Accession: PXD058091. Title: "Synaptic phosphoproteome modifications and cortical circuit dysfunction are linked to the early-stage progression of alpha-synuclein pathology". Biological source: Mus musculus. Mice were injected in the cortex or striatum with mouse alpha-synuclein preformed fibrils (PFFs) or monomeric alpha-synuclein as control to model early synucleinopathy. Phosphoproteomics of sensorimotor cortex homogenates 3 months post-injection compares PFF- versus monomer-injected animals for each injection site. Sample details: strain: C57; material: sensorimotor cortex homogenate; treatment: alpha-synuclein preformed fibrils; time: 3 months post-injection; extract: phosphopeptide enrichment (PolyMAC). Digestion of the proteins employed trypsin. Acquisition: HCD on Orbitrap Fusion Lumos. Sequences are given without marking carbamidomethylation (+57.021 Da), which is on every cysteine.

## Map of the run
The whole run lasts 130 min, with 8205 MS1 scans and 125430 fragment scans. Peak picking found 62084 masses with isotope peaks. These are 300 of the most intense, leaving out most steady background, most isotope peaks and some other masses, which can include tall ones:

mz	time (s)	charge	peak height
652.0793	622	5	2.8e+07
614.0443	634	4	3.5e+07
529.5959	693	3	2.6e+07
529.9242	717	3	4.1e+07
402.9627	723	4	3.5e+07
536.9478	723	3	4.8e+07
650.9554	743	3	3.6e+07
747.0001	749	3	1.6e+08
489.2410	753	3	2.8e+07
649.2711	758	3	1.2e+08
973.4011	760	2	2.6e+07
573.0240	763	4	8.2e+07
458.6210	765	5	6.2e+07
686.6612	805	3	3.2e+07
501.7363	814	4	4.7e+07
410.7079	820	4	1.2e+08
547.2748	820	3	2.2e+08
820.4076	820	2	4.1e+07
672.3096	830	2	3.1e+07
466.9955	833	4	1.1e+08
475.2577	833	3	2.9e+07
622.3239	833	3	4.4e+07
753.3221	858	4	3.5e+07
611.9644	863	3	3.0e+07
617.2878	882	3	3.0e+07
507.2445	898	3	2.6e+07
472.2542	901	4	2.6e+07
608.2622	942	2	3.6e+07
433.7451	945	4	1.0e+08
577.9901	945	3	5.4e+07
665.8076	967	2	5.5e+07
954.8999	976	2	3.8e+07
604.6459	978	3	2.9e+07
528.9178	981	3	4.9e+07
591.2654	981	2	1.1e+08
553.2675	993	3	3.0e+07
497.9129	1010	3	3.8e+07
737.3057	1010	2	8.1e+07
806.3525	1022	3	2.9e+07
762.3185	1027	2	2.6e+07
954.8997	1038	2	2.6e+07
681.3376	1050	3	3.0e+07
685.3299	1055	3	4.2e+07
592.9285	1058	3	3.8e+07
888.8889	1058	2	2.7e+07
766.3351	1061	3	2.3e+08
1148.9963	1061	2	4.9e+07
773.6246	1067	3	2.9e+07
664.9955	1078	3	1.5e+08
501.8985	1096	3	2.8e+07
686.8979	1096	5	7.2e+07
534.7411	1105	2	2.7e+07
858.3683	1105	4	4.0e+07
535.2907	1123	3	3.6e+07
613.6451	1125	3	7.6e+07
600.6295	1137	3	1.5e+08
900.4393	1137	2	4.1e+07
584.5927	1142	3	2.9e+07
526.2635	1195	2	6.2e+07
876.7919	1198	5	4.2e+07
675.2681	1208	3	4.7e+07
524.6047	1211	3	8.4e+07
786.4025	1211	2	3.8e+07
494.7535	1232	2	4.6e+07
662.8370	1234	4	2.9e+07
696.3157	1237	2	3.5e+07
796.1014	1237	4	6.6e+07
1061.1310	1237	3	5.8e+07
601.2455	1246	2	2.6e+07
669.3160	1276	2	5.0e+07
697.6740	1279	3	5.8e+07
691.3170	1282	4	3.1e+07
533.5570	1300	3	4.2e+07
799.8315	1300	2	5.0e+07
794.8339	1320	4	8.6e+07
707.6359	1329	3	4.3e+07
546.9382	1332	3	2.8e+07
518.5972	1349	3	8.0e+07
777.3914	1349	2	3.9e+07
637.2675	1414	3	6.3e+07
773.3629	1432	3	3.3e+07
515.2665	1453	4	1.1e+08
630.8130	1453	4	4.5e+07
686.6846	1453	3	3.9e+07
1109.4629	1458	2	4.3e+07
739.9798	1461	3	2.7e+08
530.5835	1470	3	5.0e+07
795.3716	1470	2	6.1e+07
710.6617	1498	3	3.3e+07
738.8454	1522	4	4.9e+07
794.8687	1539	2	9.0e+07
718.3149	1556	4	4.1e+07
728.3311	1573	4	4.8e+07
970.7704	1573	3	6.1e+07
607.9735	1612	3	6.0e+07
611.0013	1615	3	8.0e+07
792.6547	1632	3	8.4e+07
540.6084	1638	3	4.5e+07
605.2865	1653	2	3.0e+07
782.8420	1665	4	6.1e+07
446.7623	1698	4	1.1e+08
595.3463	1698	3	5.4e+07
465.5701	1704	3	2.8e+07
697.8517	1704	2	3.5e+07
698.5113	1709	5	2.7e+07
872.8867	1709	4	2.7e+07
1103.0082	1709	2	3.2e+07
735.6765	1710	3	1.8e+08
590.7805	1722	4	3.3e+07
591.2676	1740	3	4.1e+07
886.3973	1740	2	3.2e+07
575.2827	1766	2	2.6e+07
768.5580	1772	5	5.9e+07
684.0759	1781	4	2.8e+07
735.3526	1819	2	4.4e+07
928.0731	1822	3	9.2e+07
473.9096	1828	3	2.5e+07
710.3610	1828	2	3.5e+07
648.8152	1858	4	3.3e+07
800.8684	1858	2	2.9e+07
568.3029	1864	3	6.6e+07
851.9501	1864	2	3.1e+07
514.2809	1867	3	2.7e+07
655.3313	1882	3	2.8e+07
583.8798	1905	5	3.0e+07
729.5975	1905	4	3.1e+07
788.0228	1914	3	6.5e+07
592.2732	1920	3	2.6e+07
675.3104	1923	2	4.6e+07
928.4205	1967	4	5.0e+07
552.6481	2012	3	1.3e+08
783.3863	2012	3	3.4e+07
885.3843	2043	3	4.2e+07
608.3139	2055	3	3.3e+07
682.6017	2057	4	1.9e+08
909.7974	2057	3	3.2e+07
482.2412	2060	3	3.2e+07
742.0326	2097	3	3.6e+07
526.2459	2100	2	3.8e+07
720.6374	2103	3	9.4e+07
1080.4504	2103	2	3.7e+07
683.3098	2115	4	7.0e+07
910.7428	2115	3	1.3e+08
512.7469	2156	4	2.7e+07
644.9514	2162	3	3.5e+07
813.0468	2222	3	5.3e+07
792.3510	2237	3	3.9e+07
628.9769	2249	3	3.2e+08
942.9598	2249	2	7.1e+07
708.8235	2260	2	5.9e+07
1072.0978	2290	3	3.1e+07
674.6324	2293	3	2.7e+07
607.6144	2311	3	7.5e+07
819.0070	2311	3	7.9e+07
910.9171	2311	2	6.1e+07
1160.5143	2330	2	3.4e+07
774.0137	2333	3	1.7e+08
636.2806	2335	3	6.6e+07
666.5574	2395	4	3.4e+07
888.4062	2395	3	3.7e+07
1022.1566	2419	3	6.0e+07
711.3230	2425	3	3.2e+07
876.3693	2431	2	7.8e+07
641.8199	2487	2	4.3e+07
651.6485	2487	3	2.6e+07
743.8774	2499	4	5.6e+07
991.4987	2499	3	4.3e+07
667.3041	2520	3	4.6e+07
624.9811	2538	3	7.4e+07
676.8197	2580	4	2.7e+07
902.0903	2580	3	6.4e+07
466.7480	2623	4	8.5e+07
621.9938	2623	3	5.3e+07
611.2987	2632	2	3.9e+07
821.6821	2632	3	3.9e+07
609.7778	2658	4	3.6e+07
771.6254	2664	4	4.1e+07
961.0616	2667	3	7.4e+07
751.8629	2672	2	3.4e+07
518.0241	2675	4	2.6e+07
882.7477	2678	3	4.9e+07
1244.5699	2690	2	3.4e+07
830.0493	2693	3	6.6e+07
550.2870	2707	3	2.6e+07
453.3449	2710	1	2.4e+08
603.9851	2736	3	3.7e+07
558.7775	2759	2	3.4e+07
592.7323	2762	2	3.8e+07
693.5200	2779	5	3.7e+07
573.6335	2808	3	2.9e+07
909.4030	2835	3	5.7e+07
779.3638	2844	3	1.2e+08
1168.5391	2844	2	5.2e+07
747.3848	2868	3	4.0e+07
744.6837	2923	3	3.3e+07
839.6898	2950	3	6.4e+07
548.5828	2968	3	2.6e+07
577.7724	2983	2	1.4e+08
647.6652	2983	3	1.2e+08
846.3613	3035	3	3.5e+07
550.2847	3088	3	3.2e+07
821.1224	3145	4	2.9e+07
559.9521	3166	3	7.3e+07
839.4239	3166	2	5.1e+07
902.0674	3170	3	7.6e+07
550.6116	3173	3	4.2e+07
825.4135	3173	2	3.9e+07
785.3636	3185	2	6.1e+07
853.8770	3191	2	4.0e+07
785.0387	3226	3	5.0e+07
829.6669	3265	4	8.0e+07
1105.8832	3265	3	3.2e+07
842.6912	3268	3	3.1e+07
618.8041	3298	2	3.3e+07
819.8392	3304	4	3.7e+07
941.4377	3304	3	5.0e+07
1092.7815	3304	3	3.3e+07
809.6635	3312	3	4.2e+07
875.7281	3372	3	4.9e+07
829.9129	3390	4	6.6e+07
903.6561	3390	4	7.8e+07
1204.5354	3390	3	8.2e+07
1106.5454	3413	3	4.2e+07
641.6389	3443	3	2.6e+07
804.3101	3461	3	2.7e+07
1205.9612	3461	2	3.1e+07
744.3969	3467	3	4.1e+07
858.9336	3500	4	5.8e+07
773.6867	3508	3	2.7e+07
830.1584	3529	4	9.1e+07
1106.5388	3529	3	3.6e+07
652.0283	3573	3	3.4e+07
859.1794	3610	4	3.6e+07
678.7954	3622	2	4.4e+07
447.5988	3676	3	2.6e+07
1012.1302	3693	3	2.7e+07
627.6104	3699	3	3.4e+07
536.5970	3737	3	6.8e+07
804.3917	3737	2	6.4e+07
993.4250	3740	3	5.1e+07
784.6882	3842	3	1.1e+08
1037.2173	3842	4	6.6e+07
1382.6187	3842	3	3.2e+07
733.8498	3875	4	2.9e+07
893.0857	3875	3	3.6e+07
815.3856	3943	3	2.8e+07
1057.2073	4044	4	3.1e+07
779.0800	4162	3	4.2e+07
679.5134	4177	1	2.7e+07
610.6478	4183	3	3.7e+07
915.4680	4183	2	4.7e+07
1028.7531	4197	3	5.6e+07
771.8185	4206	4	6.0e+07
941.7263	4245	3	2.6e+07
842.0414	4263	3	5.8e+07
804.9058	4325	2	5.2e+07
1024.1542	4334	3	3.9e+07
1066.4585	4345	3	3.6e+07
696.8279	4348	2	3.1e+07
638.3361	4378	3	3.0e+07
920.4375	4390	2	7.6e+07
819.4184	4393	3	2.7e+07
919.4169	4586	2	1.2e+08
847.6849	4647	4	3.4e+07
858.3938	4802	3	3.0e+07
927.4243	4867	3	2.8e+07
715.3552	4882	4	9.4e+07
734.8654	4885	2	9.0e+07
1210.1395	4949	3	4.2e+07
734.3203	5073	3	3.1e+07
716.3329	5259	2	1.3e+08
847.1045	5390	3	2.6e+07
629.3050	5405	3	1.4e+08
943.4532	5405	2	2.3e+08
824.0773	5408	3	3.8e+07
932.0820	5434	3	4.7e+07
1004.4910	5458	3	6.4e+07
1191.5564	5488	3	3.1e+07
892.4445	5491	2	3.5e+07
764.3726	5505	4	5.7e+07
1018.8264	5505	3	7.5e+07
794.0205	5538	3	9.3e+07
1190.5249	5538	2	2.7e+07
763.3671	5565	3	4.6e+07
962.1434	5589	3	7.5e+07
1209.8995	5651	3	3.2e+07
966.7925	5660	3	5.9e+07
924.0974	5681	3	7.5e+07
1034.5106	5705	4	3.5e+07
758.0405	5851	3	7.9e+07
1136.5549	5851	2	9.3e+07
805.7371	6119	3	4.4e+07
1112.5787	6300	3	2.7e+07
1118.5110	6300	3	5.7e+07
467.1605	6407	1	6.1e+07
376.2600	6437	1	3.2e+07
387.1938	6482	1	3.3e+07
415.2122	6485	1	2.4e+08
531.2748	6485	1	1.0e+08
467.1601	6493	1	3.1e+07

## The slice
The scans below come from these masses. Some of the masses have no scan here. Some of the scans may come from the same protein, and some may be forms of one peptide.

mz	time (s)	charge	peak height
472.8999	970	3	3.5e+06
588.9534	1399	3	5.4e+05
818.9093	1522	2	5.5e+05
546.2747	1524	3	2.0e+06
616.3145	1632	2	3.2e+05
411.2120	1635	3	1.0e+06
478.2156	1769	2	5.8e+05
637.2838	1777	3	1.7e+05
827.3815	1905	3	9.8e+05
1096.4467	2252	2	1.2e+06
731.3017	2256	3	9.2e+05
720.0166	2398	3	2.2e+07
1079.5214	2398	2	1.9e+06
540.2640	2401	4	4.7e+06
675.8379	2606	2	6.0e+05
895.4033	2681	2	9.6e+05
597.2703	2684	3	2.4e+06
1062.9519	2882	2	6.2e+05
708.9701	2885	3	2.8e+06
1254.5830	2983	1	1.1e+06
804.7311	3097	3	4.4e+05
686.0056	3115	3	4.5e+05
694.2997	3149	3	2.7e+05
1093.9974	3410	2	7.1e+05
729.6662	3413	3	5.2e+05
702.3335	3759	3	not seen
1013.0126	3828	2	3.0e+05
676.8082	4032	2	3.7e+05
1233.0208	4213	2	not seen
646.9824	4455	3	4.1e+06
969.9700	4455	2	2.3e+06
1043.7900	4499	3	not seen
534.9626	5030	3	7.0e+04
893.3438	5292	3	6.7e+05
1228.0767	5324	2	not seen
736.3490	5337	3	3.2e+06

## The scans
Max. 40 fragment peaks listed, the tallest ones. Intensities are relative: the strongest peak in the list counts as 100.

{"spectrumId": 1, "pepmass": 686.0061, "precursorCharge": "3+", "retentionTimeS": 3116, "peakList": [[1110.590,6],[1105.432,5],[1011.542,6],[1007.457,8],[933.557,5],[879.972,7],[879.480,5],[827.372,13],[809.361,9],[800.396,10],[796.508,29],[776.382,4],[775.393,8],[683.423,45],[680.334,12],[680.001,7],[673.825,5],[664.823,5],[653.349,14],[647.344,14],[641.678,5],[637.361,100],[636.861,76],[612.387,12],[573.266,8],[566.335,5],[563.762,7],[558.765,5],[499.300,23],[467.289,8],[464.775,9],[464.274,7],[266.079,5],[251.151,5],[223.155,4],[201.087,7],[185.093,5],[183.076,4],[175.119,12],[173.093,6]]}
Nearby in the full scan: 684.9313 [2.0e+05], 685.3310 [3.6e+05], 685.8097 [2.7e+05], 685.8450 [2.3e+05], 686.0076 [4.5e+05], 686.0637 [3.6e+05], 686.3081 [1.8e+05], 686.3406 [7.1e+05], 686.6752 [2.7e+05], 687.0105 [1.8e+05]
Identified fragments: 175.119 = y1 +R | 499.300 = y4 +PNI | 612.387 = y5 +L | 683.423 = y6 +A | 796.508 = y7 +L | 933.557 = y8 +H | 467.289 = y8 2+ | 566.335 = y10 2+ +PT | 201.087 = b2 +EA | 879.480 = y16-H3PO4 2+ | 183.076 = b2-H2O | 827.372 = b8-H3PO4 | 1105.432 = b10-H2O | 673.825 = b13-H3PO4 2+ | 173.093 = a2 | 653.349 = precursor-H3PO4 3+ | 680.001 = precursor-H2O 3+ | 680.334 = precursor-NH3 3+ | 223.155 = internal-HL-CO | 251.151 = internal-HL
Putative peptide: EAAENRSS[Phospho]PTHLALPNIR
Probability: 0.70
Other possibilities: EAAENRS[Phospho]SPTHLALPNIR (0.20)
The fragments leave the site open.
Protein: Probable E3 ubiquitin-protein ligase HECTD2 (Hectd2, Q8CDU6)

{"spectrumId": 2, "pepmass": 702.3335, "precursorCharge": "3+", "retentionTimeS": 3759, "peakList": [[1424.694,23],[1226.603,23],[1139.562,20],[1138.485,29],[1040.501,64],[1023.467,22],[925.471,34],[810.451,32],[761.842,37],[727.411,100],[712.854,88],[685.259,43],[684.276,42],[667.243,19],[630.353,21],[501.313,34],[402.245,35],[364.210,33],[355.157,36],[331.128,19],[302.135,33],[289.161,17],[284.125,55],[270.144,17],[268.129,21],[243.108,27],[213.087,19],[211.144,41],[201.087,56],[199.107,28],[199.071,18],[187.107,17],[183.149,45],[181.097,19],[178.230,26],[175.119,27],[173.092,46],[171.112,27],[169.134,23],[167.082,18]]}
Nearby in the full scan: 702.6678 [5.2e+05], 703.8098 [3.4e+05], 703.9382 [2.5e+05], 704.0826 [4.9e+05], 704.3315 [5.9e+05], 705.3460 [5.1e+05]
Identified fragments: 175.119 = y1 +R | 289.161 = y2 +N | 402.245 = y3 +L | 501.313 = y4 +V | 630.353 = y5 +E | 727.411 = y6 +P | 364.210 = y6 2+ | 1023.467 = y8 +DT[Phospho] | 1138.485 = y9 +D | 761.842 = y13 2+ | 201.087 = b2 +AE | 302.135 = b3 +T | 810.451 = y7-H3PO4 | 925.471 = y8-H3PO4 | 1040.501 = y9-H3PO4 | 1139.562 = y10-H3PO4 | 1226.603 = y11-H3PO4 | 1424.694 = y13-H3PO4 | 712.854 = y13-H3PO4 2+ | 284.125 = b3-H2O | 355.157 = b4-H2O | 173.092 = a2 | 171.112 = internal-PT-CO | 181.097 = internal-PT-H2O | 183.149 = internal-PL-CO | 187.107 = internal-SV | 199.107 = internal-PT | 211.144 = internal-PL | 270.144 = internal-TAP
Putative peptide: AETAPLPTSVDDT[Phospho]PEVLNR
Probability: 0.99
Protein: Phosphatidate cytidylyltransferase 2 (Cds2, Q99L43)

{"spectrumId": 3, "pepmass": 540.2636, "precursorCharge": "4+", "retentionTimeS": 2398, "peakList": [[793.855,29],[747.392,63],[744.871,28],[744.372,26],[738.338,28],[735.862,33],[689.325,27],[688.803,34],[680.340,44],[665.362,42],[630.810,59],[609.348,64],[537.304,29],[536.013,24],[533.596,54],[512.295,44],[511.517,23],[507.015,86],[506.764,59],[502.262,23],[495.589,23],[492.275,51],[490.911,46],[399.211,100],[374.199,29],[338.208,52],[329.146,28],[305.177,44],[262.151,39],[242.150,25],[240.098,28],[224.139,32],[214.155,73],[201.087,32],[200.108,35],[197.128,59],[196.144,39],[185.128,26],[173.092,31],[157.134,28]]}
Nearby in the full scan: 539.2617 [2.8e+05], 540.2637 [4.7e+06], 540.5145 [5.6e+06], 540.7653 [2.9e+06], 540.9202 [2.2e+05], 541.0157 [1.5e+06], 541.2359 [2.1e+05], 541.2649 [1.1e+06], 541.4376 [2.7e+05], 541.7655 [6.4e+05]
Identified fragments: 262.151 = y2 +SR | 399.211 = y3 +H | 200.108 = y3 2+ | 512.295 = y4 +L | 609.348 = y5 +P | 305.177 = y5 2+ | 688.803 = y12 2+ | 738.338 = y13 2+ +V | 242.150 = b2 +QL | 793.855 = y14-NH3 2+ | 224.139 = b2-H2O | 338.208 = b3-NH3 | 537.304 = b5-H2O | 665.362 = b6-H2O | 214.155 = a2 | 536.013 = precursor-NH3 4+ | 157.134 = internal-LA-CO | 173.092 = internal-AE-CO | 185.128 = internal-LA | 201.087 = internal-AE | 329.146 = internal-AEQ
Putative peptide: QLLAEQVSS[Phospho]HTTSSPLHSR
Probability: 0.25
Other possibilities: QLLAEQVS[Phospho]SHTTSSPLHSR (0.20); QLLAEQVSSHTTSS[Phospho]PLHSR (0.15); QLLAEQVSSHTTS[Phospho]SPLHSR (0.10)
The fragments leave the site open.
Protein: Syntaxin-16 (Stx16, Q8BVI5), if the peptide is right

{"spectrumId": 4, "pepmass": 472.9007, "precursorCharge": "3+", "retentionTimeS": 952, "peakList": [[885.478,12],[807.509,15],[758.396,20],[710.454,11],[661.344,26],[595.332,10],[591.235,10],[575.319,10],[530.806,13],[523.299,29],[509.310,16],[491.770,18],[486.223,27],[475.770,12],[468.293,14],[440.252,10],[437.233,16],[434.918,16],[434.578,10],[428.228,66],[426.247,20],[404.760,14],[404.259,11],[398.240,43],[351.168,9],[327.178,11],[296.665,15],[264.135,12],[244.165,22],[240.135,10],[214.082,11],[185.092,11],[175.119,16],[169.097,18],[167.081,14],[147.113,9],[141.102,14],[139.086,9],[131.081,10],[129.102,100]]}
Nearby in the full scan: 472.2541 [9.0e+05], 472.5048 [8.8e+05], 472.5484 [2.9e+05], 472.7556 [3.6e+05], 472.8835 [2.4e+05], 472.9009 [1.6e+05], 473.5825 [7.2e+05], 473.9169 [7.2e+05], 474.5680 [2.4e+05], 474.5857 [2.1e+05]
Identified fragments: 175.119 = y1 +R | 885.478 = y8 | 491.770 = y9 2+ +P | 240.135 = b3-H3PO4
Putative peptide: AVS[Phospho]PPPTAEKPSR
Probability: 0.90
Protein: DNA polymerase lambda (Poll, Q9QXE2)

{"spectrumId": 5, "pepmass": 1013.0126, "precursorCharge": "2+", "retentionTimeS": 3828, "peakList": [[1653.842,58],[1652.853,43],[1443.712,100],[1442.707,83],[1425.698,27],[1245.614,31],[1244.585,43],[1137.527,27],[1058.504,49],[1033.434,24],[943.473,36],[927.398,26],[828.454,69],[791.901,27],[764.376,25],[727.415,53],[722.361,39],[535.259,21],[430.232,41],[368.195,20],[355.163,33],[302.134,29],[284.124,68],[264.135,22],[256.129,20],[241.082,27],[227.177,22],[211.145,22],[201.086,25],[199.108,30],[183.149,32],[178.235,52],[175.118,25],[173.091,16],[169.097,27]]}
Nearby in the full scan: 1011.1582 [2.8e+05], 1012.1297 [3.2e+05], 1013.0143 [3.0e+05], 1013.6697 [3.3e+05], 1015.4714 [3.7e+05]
Against scan 2, this peptide measures about 79.97 Da lighter. The peaks in common include that scan's b2, b3 and y1. Moved by the same mass: that scan's y9 to 1058.504.
Identified fragments: 175.118 = y1 +R | 828.454 = y7 | 943.473 = y8 +D | 1058.504 = y9 +D | 1442.707 = y13 | 1652.853 = y15 +PL | 201.086 = b2 +AE | 302.134 = b3 +T | 284.124 = b3-H2O | 355.163 = b4-H2O | 173.091 = a2 | 169.097 = internal-AP | 183.149 = internal-PL-CO | 199.108 = internal-PT | 211.145 = internal-PL | 1443.712 = y13 M+1
Putative peptide: AETAPLPTSVDDTPEVLNR
Probability: 0.99
Protein: Phosphatidate cytidylyltransferase 2 (Cds2, Q99L43)

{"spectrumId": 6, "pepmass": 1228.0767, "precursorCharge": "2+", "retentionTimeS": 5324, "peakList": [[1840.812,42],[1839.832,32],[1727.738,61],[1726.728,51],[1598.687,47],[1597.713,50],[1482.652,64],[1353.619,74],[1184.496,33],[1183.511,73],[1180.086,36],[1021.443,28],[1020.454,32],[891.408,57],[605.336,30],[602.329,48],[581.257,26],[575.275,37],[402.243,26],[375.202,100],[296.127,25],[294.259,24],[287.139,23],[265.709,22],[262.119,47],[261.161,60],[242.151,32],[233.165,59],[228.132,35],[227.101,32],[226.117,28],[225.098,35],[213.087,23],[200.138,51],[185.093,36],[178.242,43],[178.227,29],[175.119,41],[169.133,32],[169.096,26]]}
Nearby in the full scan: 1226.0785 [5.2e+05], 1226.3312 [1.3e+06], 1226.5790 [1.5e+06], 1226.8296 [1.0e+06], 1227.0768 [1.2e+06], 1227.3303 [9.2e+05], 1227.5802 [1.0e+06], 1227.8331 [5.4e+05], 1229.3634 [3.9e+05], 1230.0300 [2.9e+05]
Identified fragments: 175.119 = y1 +R | 402.243 = y3 +NI | 602.329 = y5 +AE | 891.408 = y7 +CE | 1020.454 = y8 +E | 1183.511 = y9 +Y | 1353.619 = y11 +GL | 1482.652 = y12 +E | 1597.713 = y13 +D | 1726.728 = y14 +E | 1839.832 = y15 +L | 261.161 = b2 +IF | 375.202 = b3 +N | 233.165 = a2 | 242.151 = internal-IQ | 262.119 = internal-FN | 1727.738 = y14 M+1
Putative peptide: IFNIQLEDEGLYECEAENIR
Probability: 0.99
Protein: Contactin-1 (Cntn1, P12960)

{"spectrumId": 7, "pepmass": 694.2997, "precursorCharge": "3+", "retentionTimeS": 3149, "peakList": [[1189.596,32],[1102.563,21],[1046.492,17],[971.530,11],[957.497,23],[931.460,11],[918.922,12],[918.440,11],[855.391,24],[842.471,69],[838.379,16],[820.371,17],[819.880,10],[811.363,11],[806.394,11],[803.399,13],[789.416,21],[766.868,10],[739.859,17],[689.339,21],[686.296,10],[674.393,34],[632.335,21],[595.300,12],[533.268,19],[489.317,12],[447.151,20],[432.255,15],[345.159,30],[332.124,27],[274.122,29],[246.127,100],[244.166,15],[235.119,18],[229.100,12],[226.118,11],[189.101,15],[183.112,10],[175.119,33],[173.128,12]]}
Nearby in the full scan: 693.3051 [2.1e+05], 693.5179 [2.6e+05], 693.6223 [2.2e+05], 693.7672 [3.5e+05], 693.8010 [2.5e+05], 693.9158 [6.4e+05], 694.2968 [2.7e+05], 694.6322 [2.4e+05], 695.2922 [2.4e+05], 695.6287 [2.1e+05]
Identified fragments: 175.119 = y1 +R | 489.317 = y4 +SVK | 674.393 = y6 +GQ | 789.416 = y7 +D | 274.122 = b2 +CL | 345.159 = b3 +A | 971.530 = y9-H3PO4 | 1102.563 = y10-H3PO4 | 1189.596 = y11-H3PO4 | 595.300 = y11-H3PO4 2+ | 689.339 = y13-H3PO4 2+ | 739.859 = y14-H3PO4 2+ | 819.880 = y15-H3PO4 2+ | 855.391 = y16-H3PO4 2+ | 246.127 = a2
Putative peptide: CLACTGMSMS[Phospho]LDGQSVKR
Probability: 0.90
Protein: Disks large-associated protein 3 (Dlgap3, Q6PFD5)

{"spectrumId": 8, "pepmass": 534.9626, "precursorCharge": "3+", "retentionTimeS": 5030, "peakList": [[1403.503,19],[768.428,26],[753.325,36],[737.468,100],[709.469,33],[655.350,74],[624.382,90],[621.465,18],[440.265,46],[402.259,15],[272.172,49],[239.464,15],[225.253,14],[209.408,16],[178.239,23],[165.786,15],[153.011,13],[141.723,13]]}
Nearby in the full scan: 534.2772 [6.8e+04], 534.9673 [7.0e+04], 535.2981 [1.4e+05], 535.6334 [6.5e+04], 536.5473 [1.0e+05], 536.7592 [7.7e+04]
Identified fragments: 272.172 = y2 +PR | 753.325 = y6 | 624.382 = b6 | 737.468 = b7 +L | 440.265 = y4-H3PO4 | 655.350 = y6-H3PO4 | 768.428 = y7-H3PO4 | 709.469 = a7
Putative peptide: RLSLPGLLSQVS[Phospho]PR
Probability: 0.90
Protein: Alsin (Als2, Q920R0)

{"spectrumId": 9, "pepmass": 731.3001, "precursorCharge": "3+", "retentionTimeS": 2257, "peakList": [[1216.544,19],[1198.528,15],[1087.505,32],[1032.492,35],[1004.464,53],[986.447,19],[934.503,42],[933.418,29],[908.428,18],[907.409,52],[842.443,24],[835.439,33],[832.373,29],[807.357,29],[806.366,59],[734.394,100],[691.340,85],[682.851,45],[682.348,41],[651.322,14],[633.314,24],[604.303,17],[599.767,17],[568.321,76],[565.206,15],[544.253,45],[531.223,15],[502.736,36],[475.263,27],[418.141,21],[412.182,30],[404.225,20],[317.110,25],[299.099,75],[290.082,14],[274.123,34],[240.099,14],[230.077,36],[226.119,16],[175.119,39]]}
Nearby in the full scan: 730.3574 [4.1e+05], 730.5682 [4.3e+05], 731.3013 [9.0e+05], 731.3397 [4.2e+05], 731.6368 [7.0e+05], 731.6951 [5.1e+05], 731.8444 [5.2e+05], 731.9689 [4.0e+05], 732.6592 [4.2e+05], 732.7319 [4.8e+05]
Identified fragments: 175.119 = y1 +R | 404.225 = y3 +TQ | 475.263 = y4 +A | 604.303 = y5 +E | 691.340 = y6 +S | 806.366 = y7 +D | 907.409 = y8 +T | 1004.464 = y9 +P | 502.736 = y9 2+ | 274.123 = b2 +IC | 531.223 = b4 +EQ | 986.447 = y9-H2O | 1087.505 = y10-H3PO4 | 544.253 = y10-H3PO4 2+ | 1216.544 = y11-H3PO4 | 290.082 = internal-CE | 418.141 = internal-CEQ | 565.206 = internal-CEQF
Putative peptide: ICEQFEAET[Phospho]PTDSEATQR
Probability: 0.99
Protein: Peroxisomal biogenesis factor 19 (Pex19, Q8VCI5)

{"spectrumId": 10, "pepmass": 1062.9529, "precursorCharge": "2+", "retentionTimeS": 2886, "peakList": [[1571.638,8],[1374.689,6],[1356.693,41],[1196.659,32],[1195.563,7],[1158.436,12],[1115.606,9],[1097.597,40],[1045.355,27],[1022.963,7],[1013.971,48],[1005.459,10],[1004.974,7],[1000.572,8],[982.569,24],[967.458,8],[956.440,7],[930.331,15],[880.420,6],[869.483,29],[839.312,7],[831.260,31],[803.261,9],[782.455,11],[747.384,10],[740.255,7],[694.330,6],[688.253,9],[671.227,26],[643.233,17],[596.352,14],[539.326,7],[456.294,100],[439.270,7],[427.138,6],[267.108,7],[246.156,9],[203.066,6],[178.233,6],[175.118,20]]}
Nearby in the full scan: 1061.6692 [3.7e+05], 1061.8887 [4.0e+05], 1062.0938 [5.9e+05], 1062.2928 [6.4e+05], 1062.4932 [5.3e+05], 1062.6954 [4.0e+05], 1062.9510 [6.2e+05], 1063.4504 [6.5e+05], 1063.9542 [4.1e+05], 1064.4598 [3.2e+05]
Identified fragments: 175.118 = y1 +R | 246.156 = y2 +A | 456.294 = y4 +PL | 694.330 = y6 +GT[Phospho] | 880.420 = y8 +SV | 967.458 = y9 +S | 1195.563 = y11 +DI | 203.066 = b2 +DS | 671.227 = b6 | 831.260 = b7 +C | 930.331 = b8 +V | 1045.355 = b9 +D | 1158.436 = b10 +I | 439.270 = y4-NH3 | 539.326 = y5-H3PO4 | 596.352 = y6-H3PO4 | 782.455 = y8-H3PO4 | 869.483 = y9-H3PO4 | 982.569 = y10-H3PO4 | 1097.597 = y11-H3PO4 | 1196.659 = y12-H3PO4 | 1356.693 = y13-H3PO4 | 747.384 = y14-H3PO4 2+ | 956.440 = y18-H3PO4 2+ | 1571.638 = b15-H3PO4 | 643.233 = a6 | 803.261 = a7 | 1013.971 = precursor-H3PO4 2+ | 267.108 = internal-EH | 427.138 = internal-EHC
Putative peptide: DSSDEHCVDISSVGT[Phospho]PLAR
Probability: 0.99
Protein: Voltage-dependent R-type calcium channel subunit alpha-1E (Cacna1e, Q61290)

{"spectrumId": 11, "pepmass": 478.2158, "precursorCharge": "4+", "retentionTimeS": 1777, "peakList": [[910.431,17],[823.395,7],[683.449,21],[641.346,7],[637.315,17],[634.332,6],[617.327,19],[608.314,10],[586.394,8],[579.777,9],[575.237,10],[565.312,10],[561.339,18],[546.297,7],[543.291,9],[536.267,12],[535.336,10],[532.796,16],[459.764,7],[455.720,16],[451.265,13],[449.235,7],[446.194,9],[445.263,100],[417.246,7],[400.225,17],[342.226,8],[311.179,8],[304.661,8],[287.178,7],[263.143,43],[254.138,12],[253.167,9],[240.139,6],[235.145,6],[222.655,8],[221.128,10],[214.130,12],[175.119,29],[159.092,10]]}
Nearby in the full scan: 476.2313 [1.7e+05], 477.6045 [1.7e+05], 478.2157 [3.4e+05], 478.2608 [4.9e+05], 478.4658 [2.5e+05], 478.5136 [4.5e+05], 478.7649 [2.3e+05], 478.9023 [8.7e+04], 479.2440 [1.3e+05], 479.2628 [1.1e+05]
Identified fragments: 175.119 = y1 +R | 449.235 = y3 +HH | 536.267 = y4 +S | 637.315 = y5 +T | 823.395 = y6 +W | 910.431 = y7 +S | 455.720 = y7 2+ | 579.777 = y9 2+ +TF | 159.092 = imm. W
Putative peptide: RTES[Phospho]PTTFSWTSHHR
Probability: 0.80
Other possibilities: RTESPT[Phospho]TFSWTSHHR (0.15); RT[Phospho]ESPTTFSWTSHHR (0.05)
The fragments leave the site open.
Protein: Junctophilin-3 (Jph3, Q9ET77)

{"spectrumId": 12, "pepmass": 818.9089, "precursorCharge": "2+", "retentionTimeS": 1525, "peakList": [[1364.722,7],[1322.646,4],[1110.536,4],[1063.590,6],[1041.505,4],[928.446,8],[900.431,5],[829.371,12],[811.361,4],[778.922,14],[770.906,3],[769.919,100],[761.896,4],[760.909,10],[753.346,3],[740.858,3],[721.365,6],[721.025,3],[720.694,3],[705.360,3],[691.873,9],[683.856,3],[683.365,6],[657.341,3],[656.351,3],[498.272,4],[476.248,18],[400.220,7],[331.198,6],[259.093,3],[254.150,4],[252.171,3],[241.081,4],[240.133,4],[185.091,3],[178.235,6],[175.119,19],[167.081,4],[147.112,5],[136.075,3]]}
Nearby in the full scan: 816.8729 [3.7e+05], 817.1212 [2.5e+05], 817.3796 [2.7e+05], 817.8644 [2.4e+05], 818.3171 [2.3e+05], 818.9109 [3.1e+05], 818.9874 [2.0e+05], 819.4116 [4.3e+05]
Identified fragments: 175.119 = y1 +R | 476.248 = y4 +SVD | 740.858 = y12 2+ | 254.150 = b3 +GVP | 691.873 = y12-H3PO4 2+ | 1063.590 = b10-H3PO4 | 1364.722 = b13-H3PO4 | 769.919 = precursor-H3PO4 2+
Putative peptide: GVPVKERS[Phospho]LDSVDR
Probability: 0.90
Protein: Disks large-associated protein 3 (Dlgap3, Q6PFD5)

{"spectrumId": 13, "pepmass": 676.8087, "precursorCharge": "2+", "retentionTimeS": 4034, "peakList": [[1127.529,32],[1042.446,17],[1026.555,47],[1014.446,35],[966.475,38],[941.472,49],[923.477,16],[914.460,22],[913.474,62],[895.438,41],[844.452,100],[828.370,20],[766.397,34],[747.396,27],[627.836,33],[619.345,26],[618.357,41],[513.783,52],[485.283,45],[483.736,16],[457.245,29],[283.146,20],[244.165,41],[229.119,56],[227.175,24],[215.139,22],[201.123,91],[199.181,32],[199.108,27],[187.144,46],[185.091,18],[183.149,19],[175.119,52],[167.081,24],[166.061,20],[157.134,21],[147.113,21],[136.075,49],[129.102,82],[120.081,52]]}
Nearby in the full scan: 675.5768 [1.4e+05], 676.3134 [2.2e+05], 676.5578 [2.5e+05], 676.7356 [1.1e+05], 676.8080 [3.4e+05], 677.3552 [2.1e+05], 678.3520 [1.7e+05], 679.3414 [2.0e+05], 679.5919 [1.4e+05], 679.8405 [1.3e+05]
Identified fragments: -
Putative peptide: not identified

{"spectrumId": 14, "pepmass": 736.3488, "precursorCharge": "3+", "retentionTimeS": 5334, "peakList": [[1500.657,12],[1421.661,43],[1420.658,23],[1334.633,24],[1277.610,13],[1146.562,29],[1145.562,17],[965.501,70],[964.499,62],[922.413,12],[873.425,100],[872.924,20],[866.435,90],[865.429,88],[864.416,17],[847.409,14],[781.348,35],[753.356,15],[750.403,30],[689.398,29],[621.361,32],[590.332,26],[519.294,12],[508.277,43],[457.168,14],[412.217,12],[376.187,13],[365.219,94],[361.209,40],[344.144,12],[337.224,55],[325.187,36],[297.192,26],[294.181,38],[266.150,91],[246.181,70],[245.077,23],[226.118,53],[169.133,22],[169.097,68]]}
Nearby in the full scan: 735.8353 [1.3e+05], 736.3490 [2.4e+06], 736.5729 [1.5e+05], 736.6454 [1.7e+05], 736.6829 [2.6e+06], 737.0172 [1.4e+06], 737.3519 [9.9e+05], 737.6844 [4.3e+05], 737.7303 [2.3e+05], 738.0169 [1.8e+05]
Identified fragments: 246.181 = y2 +VK | 361.209 = y3 +D | 508.277 = y4 +F | 621.361 = y5 +L | 750.403 = y6 +E | 865.429 = y7 +D | 964.499 = y8 +V | 169.097 = b2 +AP | 266.150 = b3 +P | 365.219 = b4 +V | 519.294 = b6 +PG | 590.332 = b7 +A | 689.398 = b8 +V | 1420.658 = y14-H3PO4 | 872.924 = y18-H3PO4 2+ | 1145.562 = b14-H3PO4 | 337.224 = a4 | 226.118 = internal-PGA | 245.077 = internal-DE | 294.181 = internal-PPV | 325.187 = internal-VPGA | 344.144 = internal-EVD | 376.187 = internal-LFD | 412.217 = internal-PGAVS | 866.435 = y7 M+1 | 965.501 = y8 M+1
Putative peptide: APPVPGAVSGGS[Phospho]GEVDELFDVK
Probability: 0.75
Other possibilities: APPVPGAVS[Phospho]GGSGEVDELFDVK (0.25)
The fragments leave the site open.
Protein: Coatomer subunit epsilon (Cope, O89079)

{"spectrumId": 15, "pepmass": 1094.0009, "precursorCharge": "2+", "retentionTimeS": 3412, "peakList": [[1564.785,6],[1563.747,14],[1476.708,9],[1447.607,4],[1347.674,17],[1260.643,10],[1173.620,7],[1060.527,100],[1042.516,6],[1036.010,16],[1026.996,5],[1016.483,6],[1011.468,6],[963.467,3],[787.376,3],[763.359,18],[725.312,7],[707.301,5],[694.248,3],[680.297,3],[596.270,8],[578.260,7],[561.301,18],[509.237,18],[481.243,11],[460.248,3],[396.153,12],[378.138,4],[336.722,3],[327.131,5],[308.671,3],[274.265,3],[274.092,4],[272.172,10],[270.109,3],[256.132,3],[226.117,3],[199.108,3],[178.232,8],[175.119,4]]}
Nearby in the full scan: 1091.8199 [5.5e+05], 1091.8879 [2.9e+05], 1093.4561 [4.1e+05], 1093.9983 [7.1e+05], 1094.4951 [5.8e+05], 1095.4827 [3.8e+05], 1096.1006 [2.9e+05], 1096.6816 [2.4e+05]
Identified fragments: 175.119 = y1 +R | 272.172 = y2 +P | 460.248 = y4 +ST | 561.301 = y5 +T | 763.359 = y7 +SD | 963.467 = y9 +SI | 1060.527 = y10 +P | 1173.620 = y11 +I | 1260.643 = y12 +S | 1347.674 = y13 +S | 1476.708 = y14 +E | 1563.747 = y15 +S | 1042.516 = y10-H2O | 270.109 = b3-NH3 | 327.131 = b4-NH3 | 694.248 = b7-NH3 | 199.108 = internal-TP
Putative peptide: QGTGS[Phospho]LSESSIPSISDTSTPR
Probability: 0.95
Protein: Voltage-dependent R-type calcium channel subunit alpha-1E (Cacna1e, Q61290)

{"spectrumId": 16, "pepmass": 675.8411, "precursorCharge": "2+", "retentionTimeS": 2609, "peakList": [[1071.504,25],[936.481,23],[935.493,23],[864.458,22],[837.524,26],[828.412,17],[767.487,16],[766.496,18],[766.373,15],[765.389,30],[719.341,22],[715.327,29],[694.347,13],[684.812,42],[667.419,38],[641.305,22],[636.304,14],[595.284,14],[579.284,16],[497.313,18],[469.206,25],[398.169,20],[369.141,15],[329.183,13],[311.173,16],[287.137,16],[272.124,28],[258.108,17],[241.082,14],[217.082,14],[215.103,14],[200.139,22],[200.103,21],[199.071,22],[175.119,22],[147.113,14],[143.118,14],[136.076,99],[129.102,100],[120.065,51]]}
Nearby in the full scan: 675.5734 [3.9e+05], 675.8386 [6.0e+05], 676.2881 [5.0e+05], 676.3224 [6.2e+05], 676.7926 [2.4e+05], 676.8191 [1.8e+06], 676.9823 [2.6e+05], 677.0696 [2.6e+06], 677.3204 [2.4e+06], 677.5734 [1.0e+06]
Identified fragments: 147.113 = y1 +K | 595.284 = y5 | 694.347 = y6 +V | 765.389 = y7 +A | 864.458 = y8 +V | 935.493 = y9 +A | 217.082 = b2 +ES | 129.102 = y1-H2O | 837.524 = y9-H3PO4 | 199.071 = b2-H2O | 398.169 = b4-H2O | 469.206 = b5-H2O
Putative peptide: ESAQAVAVALS[Phospho]PK
Probability: 0.99
Protein: Protein SON (Son, Q9QX47)

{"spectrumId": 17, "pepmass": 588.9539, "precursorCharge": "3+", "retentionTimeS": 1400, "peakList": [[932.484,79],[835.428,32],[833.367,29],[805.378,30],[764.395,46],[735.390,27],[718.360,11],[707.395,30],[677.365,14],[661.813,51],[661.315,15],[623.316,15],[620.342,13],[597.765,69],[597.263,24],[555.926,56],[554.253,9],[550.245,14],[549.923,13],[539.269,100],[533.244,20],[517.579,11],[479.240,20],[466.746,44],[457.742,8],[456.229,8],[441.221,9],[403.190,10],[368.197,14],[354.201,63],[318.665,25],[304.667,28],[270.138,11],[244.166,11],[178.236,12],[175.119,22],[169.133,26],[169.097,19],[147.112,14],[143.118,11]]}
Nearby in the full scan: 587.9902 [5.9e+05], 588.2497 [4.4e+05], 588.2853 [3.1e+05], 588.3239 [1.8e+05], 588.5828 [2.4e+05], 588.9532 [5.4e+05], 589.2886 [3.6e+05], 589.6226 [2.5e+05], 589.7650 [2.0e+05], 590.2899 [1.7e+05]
Identified fragments: 147.112 = y1 +K | 620.342 = y6 | 677.365 = y7 +G | 764.395 = y8 +S | 835.428 = y9 +A | 932.484 = y10 +P | 466.746 = y10 2+ | 456.229 = b4 | 833.367 = b7 +T[Phospho]PV | 457.742 = y10-H2O 2+ | 539.269 = b5-H3PO4 | 270.138 = b5-H3PO4 2+ | 318.665 = b6-H3PO4 2+ | 735.390 = b7-H3PO4 | 368.197 = b7-H3PO4 2+ | 805.378 = a7 | 169.097 = internal-PA
Putative peptide: NRQGT[Phospho]PVPASGPAAAYK
Probability: 0.99
Protein: Voltage-dependent R-type calcium channel subunit alpha-1E (Cacna1e, Q61290)

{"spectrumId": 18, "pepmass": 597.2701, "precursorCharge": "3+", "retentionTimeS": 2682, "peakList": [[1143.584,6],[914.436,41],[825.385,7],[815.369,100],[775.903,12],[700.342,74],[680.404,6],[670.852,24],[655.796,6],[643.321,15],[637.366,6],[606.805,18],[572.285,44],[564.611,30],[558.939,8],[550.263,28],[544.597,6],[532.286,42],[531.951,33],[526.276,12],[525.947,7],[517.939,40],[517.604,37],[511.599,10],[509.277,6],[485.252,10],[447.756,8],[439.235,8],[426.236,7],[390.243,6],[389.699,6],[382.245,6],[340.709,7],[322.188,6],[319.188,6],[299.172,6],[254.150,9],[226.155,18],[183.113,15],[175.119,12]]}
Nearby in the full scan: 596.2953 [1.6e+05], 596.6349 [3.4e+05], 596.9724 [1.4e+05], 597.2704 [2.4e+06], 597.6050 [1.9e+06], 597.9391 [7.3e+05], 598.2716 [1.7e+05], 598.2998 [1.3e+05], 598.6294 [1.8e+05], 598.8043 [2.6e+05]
Identified fragments: 175.119 = y1 +R | 322.188 = y2 +F | 485.252 = y3 +Y | 572.285 = y4 +S | 643.321 = y5 +A | 700.342 = y6 +G | 815.369 = y7 +D | 914.436 = y8 +V | 1143.584 = y10 +TK | 655.796 = y11 2+ +S[Phospho] | 606.805 = y11-H3PO4 2+ | 670.852 = y12-H3PO4 2+ | 254.150 = b3-H3PO4 | 382.245 = b4-H3PO4 | 389.699 = b7-H3PO4 2+ | 439.235 = b8-H3PO4 2+ | 564.611 = precursor-H3PO4 3+
Putative peptide: AS[Phospho]IKS[Phospho]TKVDGASYFR
Probability: 0.90
Other possibilities: AS[Phospho]IKST[Phospho]KVDGASYFR (0.10)
The fragments leave the site open.
Protein: Voltage-dependent R-type calcium channel subunit alpha-1E (Cacna1e, Q61290)

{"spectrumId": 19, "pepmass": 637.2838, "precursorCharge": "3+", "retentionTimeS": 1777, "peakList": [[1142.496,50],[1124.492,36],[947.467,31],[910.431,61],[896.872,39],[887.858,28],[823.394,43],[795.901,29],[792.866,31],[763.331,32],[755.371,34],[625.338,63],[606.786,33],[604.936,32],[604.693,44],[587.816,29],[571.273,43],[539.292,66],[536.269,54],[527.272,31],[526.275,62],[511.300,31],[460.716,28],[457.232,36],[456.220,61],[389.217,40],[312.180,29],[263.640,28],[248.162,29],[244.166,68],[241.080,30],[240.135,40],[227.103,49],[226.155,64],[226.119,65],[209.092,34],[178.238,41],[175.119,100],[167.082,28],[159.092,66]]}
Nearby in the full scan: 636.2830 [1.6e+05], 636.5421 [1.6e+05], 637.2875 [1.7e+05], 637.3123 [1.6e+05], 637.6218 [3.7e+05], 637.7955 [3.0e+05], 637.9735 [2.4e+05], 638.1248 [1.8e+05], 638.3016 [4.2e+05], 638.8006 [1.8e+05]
Identified fragments: 175.119 = y1 +R | 312.180 = y2 +H | 536.269 = y4 +SH | 823.394 = y6 +WT | 910.431 = y7 +S | 571.273 = y9-NH3 2+ | 456.220 = b4-H3PO4 | 755.371 = b7-H3PO4 | 159.092 = imm. W
Putative peptide: RTES[Phospho]PTTFSWTSHHR
Probability: 0.85
Other possibilities: RT[Phospho]ESPTTFSWTSHHR (0.05)
The fragments leave the site open.
Protein: Junctophilin-3 (Jph3, Q9ET77)

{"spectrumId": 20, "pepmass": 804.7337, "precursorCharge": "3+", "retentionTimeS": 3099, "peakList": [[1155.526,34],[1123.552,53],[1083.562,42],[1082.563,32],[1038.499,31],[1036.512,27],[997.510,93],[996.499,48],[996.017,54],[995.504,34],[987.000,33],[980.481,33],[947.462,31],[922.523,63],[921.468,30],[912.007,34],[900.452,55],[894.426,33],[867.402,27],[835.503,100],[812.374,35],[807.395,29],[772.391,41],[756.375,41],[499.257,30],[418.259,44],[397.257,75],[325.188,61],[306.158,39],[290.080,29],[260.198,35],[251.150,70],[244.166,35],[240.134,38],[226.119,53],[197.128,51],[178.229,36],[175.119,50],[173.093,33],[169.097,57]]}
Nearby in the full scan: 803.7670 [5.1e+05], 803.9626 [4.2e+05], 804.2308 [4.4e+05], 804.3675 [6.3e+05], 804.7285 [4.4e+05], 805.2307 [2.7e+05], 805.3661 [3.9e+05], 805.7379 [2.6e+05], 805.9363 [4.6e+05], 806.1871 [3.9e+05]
Identified fragments: 260.198 = y2 +LK | 397.257 = y3 +H | 835.503 = y7 | 418.259 = y7 2+ | 922.523 = y8 +S | 1082.563 = y9 +C | 995.504 = y18 2+ | 987.000 = y18-NH3 2+ | 325.188 = b4-H3PO4 | 1083.562 = y9 M+1
Putative peptide: GAIT[Phospho]PPRSSPANTCSPEVIHLK
Probability: 0.85
Protein: Diacylglycerol kinase beta (Dgkb, Q6NS52)

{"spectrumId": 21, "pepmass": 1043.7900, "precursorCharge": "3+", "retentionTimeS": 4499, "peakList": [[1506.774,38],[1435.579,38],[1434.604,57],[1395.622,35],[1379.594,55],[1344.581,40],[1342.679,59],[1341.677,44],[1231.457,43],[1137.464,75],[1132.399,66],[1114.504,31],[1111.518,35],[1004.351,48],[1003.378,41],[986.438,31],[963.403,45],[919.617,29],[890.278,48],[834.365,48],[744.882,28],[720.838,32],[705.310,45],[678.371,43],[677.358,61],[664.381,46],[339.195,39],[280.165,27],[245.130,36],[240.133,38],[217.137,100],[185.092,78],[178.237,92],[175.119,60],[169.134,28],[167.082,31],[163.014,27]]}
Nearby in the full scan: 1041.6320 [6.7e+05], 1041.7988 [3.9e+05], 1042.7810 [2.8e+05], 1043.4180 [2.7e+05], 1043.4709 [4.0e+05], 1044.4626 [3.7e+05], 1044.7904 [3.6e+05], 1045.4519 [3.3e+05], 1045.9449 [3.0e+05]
Identified fragments: 175.119 = y1 +R | 677.358 = y5 | 890.278 = b7 | 1003.378 = b8 +I | 1132.399 = b9 +E | 1231.457 = b10 +V | 1344.581 = b11 +L | 1341.677 = y11-H3PO4 | 1342.679 = y11-H3PO4 M+1
Putative peptide: HQM[Oxidation]SCDDIEVLSTGTPLQQES[Phospho]PELYR
Probability: 0.90
Protein: Junctophilin-3 (Jph3, Q9ET77)

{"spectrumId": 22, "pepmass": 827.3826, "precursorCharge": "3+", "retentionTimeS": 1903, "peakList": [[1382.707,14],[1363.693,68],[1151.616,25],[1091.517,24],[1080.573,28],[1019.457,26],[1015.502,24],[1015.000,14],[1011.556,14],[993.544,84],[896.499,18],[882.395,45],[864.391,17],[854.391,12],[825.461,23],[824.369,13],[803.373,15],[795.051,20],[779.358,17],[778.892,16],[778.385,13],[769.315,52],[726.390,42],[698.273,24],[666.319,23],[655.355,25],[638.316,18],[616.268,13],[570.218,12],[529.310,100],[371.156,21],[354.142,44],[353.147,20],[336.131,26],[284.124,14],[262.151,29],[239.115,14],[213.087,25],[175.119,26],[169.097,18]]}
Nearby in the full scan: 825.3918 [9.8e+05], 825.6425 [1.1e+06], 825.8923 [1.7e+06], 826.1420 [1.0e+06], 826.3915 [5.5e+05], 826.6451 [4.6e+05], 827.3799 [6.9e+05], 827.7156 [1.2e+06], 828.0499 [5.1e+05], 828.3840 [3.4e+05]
Identified fragments: 175.119 = y1 +R | 262.151 = y2 +S | 529.310 = y5 +PAV | 824.369 = y8 +AGS[Phospho] | 1091.517 = y11 +PAV | 354.142 = b3 +SEH | 570.218 = b5 +TN[Deamidated] | 698.273 = b7 +GA | 769.315 = b8 +A | 882.395 = b9 +L | 1019.457 = b10 +H | 616.268 = b12 2+ +PD | 779.358 = b16 2+ | 864.391 = b18 2+ +VA | 655.355 = y7-H3PO4 | 726.390 = y8-H3PO4 | 825.461 = y9-H3PO4 | 896.499 = y10-H3PO4 | 993.544 = y11-H3PO4 | 1080.573 = y12-H3PO4 | 1151.616 = y13-H3PO4 | 1363.693 = y15-H3PO4 | 1015.000 = y22-H3PO4 2+ | 336.131 = b3-H2O | 169.097 = internal-PA | 213.087 = internal-PD | 239.115 = internal-HT | 284.124 = internal-PDA | 371.156 = internal-PDAS | 1015.502 = y22-H3PO4 2+ M+1
Putative peptide: SEHTN[Deamidated]GAALHPDASPAVAGS[Phospho]PAVSR
Probability: 0.90
Protein: Junctophilin-3 (Jph3, Q9ET77)

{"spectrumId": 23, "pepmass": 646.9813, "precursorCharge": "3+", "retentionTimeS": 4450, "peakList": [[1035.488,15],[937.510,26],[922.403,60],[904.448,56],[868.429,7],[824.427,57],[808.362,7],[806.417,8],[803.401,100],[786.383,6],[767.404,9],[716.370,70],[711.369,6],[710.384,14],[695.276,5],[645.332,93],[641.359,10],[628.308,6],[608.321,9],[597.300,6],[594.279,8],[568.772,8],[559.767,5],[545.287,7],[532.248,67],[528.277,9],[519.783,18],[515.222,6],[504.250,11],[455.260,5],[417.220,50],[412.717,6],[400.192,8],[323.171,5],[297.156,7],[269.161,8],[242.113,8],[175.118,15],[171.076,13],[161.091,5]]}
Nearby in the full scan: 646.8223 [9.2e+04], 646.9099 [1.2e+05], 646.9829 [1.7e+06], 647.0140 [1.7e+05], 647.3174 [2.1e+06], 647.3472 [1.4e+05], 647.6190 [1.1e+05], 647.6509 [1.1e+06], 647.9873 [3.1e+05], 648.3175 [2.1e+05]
Identified fragments: 175.118 = y1 +R | 417.220 = y3 +NQ | 532.248 = y4 +D | 645.332 = y5 +L | 323.171 = y5 2+ | 716.370 = y6 +A | 803.401 = y7 +S | 904.448 = y8 +T | 695.276 = b7 | 808.362 = b8 +I | 922.403 = b10 +GG | 1035.488 = b11 +L | 568.772 = b12 2+ +T | 400.192 = y3-NH3 | 515.222 = y4-NH3 | 628.308 = y5-NH3 | 786.383 = y7-NH3 | 297.156 = b4-H3PO4 | 597.300 = b7-H3PO4 | 710.384 = b8-H3PO4 | 767.404 = b9-H3PO4 | 824.427 = b10-H3PO4 | 412.717 = b10-H3PO4 2+ | 937.510 = b11-H3PO4 | 519.783 = b12-H3PO4 2+ | 559.767 = b12-H2O 2+
Putative peptide: GGS[Phospho]LKGDIGGLTSALDNQR
Probability: 0.99
Protein: Voltage-dependent R-type calcium channel subunit alpha-1E (Cacna1e, Q61290)

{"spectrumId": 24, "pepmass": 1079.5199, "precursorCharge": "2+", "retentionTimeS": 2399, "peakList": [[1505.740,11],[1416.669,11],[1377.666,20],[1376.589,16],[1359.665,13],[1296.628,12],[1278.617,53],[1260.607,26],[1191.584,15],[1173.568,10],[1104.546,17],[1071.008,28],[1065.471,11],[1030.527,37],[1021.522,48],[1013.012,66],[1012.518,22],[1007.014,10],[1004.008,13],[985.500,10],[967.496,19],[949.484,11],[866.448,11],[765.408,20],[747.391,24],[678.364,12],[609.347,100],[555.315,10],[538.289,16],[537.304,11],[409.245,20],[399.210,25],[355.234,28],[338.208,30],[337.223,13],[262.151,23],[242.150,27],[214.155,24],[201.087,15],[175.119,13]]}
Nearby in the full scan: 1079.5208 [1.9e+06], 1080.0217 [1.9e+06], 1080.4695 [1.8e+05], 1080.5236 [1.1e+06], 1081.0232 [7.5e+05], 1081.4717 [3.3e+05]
Identified fragments: 175.119 = y1 +R | 262.151 = y2 +S | 399.210 = y3 +H | 609.347 = y5 +PL | 1065.471 = y9 | 1376.589 = y12 +SSH | 242.150 = b2 +QL | 355.234 = b3 +L | 555.315 = b5 +AE | 678.364 = y6-H3PO4 | 866.448 = y8-H3PO4 | 967.496 = y9-H3PO4 | 1104.546 = y10-H3PO4 | 1191.584 = y11-H3PO4 | 1505.740 = y14-H3PO4 | 337.223 = b3-H2O | 338.208 = b3-NH3 | 409.245 = b4-NH3 | 537.304 = b5-H2O | 538.289 = b5-NH3 | 765.408 = b7-NH3 | 214.155 = a2 | 1030.527 = precursor-H3PO4 2+ | 1071.008 = precursor-NH3 2+ | 201.087 = internal-AE
Putative peptide: QLLAEQVSSHTTSS[Phospho]PLHSR
Probability: 0.98
Protein: Syntaxin-16 (Stx16, Q8BVI5)

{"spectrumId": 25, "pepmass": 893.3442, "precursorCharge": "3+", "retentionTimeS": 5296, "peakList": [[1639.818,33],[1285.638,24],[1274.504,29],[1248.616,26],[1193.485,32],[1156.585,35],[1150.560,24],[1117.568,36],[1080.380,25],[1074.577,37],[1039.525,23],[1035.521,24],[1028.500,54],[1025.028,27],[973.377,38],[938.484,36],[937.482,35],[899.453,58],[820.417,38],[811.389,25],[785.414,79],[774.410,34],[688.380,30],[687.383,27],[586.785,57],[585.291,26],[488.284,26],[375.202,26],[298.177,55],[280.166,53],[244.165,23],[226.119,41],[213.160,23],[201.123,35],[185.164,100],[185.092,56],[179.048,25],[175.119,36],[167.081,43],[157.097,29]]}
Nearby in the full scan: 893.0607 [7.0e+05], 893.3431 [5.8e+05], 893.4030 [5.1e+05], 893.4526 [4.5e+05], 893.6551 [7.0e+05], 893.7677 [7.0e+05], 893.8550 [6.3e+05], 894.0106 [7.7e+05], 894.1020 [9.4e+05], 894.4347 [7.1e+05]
Identified fragments: 179.048 = y1 +C | 973.377 = b11 | 1274.504 = b14 +VSD | 1080.380 = y9-H3PO4 | 1193.485 = y10-H3PO4
Putative peptide: GGPGPGMMCGAVSDLLS[Phospho]DTEEDDKC
Probability: 0.45
Other possibilities: GGPGPGMMCGAVSDLLSDT[Phospho]EEDDKC (0.15)
The fragments leave the site open.
Protein: a variant or close relative of Voltage-dependent R-type calcium channel subunit alpha-1E (Cacna1e, Q61290), if the peptide is right

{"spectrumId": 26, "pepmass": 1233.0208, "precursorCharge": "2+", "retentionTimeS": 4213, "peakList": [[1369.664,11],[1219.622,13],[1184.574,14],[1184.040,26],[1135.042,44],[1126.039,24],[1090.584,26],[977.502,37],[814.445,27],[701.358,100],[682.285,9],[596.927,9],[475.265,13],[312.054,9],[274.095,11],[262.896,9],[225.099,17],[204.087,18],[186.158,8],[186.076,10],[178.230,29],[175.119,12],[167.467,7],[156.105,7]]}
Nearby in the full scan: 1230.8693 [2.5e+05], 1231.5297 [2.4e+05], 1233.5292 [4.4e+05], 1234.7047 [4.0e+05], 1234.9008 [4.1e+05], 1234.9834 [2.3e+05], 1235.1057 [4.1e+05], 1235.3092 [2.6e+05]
Identified fragments: 175.119 = y1 +R | 475.265 = y4 +AQT | 701.358 = y6 +PE | 814.445 = y7 +I | 977.502 = y8 +Y | 1090.584 = y9 +I | 1219.622 = y10 +E | 225.099 = b2 +HS | 682.285 = b7-H3PO4 | 1184.040 = precursor-H3PO4 2+
Putative peptide: HSSATES[Phospho]ADS[Phospho]IEIYIPEAQTR
Probability: 0.25
Other possibilities: HSS[Phospho]ATESADS[Phospho]IEIYIPEAQTR (0.20); HSS[Phospho]ATES[Phospho]ADSIEIYIPEAQTR (0.10); HSSAT[Phospho]ESADS[Phospho]IEIYIPEAQTR (0.10)
The fragments leave the site open.
Protein: Disks large-associated protein 3 (Dlgap3, Q6PFD5), if the peptide is right

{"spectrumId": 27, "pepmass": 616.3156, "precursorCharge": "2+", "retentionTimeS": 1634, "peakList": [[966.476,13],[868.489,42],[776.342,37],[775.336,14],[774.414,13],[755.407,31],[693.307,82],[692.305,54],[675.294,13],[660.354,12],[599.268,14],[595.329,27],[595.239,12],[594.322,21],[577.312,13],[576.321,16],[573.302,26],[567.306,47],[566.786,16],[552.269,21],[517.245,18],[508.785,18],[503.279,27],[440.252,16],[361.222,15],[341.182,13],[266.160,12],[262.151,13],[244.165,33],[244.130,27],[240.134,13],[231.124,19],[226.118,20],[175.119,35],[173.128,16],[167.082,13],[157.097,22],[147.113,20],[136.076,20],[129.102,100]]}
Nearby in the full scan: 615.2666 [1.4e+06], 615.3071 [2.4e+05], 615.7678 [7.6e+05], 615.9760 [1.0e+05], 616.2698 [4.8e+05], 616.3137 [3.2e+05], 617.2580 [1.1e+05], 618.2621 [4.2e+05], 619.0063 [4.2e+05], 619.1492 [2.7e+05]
Identified fragments: 175.119 = y1 +R | 262.151 = y2 +S | 361.222 = y3 +V | 573.302 = y5 +PD | 966.476 = y8 +LLS[Phospho] | 552.269 = y9 2+ +H | 266.160 = b2 +KH | 755.407 = y7-H3PO4 | 868.489 = y8-H3PO4 | 503.279 = y9-H3PO4 2+
Putative peptide: KHLLS[Phospho]PDVSR
Probability: 0.99
Protein: Voltage-dependent R-type calcium channel subunit alpha-1E (Cacna1e, Q61290)

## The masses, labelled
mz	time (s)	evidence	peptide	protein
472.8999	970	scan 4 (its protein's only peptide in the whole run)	AVS[Phospho]PPPTAEKPSR	Poll (rests on one peptide)
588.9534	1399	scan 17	NRQGT[Phospho]PVPASGPAAAYK	Cacna1e
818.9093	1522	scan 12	GVPVKERS[Phospho]LDSVDR	Dlgap3
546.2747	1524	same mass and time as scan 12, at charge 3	GVPVKERS[Phospho]LDSVDR	Dlgap3
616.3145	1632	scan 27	KHLLS[Phospho]PDVSR	Cacna1e
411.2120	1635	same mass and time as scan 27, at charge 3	KHLLS[Phospho]PDVSR	Cacna1e
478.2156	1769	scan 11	RTES[Phospho]PTTFSWTSHHR (site uncertain)	Jph3
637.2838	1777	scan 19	RTES[Phospho]PTTFSWTSHHR (site uncertain)	Jph3
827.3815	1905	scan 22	SEHTN[Deamidated]GAALHPDASPAVAGS[Phospho]PAVSR	Jph3
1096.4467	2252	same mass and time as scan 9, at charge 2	ICEQFEAET[Phospho]PTDSEATQR	Pex19
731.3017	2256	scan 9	ICEQFEAET[Phospho]PTDSEATQR	Pex19
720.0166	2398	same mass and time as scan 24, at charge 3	QLLAEQVSSHTTSS[Phospho]PLHSR	Stx16
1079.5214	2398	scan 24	QLLAEQVSSHTTSS[Phospho]PLHSR	Stx16
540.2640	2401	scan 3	QLLAEQVSS[Phospho]HTTSSPLHSR (only a guess)	Stx16, if the peptide is right
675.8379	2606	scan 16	ESAQAVAVALS[Phospho]PK	Son
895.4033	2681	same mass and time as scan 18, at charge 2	AS[Phospho]IKS[Phospho]TKVDGASYFR (site uncertain)	Cacna1e
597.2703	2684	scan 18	AS[Phospho]IKS[Phospho]TKVDGASYFR (site uncertain)	Cacna1e
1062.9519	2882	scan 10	DSSDEHCVDISSVGT[Phospho]PLAR	Cacna1e
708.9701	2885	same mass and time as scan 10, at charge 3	DSSDEHCVDISSVGT[Phospho]PLAR	Cacna1e
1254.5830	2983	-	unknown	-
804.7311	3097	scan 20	GAIT[Phospho]PPRSSPANTCSPEVIHLK	Dgkb
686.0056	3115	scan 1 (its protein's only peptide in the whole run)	EAAENRSS[Phospho]PTHLALPNIR (site uncertain)	Hectd2 (rests on one peptide)
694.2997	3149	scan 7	CLACTGMSMS[Phospho]LDGQSVKR	Dlgap3
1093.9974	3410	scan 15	QGTGS[Phospho]LSESSIPSISDTSTPR	Cacna1e
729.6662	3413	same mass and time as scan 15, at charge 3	QGTGS[Phospho]LSESSIPSISDTSTPR	Cacna1e
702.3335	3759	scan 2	AETAPLPTSVDDT[Phospho]PEVLNR	Cds2
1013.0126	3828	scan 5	AETAPLPTSVDDTPEVLNR	Cds2
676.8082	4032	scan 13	unknown	-
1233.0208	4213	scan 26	HSSATES[Phospho]ADS[Phospho]IEIYIPEAQTR (only a guess)	Dlgap3, if the peptide is right
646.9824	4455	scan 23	GGS[Phospho]LKGDIGGLTSALDNQR	Cacna1e
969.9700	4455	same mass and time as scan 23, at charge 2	GGS[Phospho]LKGDIGGLTSALDNQR	Cacna1e
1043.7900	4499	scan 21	HQM[Oxidation]SCDDIEVLSTGTPLQQES[Phospho]PELYR	Jph3
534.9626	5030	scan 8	RLSLPGLLSQVS[Phospho]PR	Als2
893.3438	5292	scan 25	GGPGPGMMCGAVSDLLS[Phospho]DTEEDDKC (only a guess)	a variant or close relative of Cacna1e, if the peptide is right
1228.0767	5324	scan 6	IFNIQLEDEGLYECEAENIR	Cntn1
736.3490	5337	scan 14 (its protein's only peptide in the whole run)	APPVPGAVSGGS[Phospho]GEVDELFDVK (site uncertain)	Cope (rests on one peptide)

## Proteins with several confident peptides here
- Scans 7 and 12: 2 peptides of Disks large-associated protein 3 (Dlgap3, Q6PFD5). These scans cover residues 310-327 and 923-936 of its 977 residues. Scan 26 may belong here too.
- Scans 10, 15, 17, 18, 23 and 27: 6 peptides of Voltage-dependent R-type calcium channel subunit alpha-1E (Cacna1e, Q61290). These scans cover residues 25-41, 427-460, 854-872, 2050-2059 and 2093-2113 of its 2272 residues. Scan 25 may belong here too.
- Scans 11, 19, 21 and 22: 3 peptides of Junctophilin-3 (Jph3, Q9ET77). These scans cover residues 169-193, 437-462 and 575-589 of its 744 residues.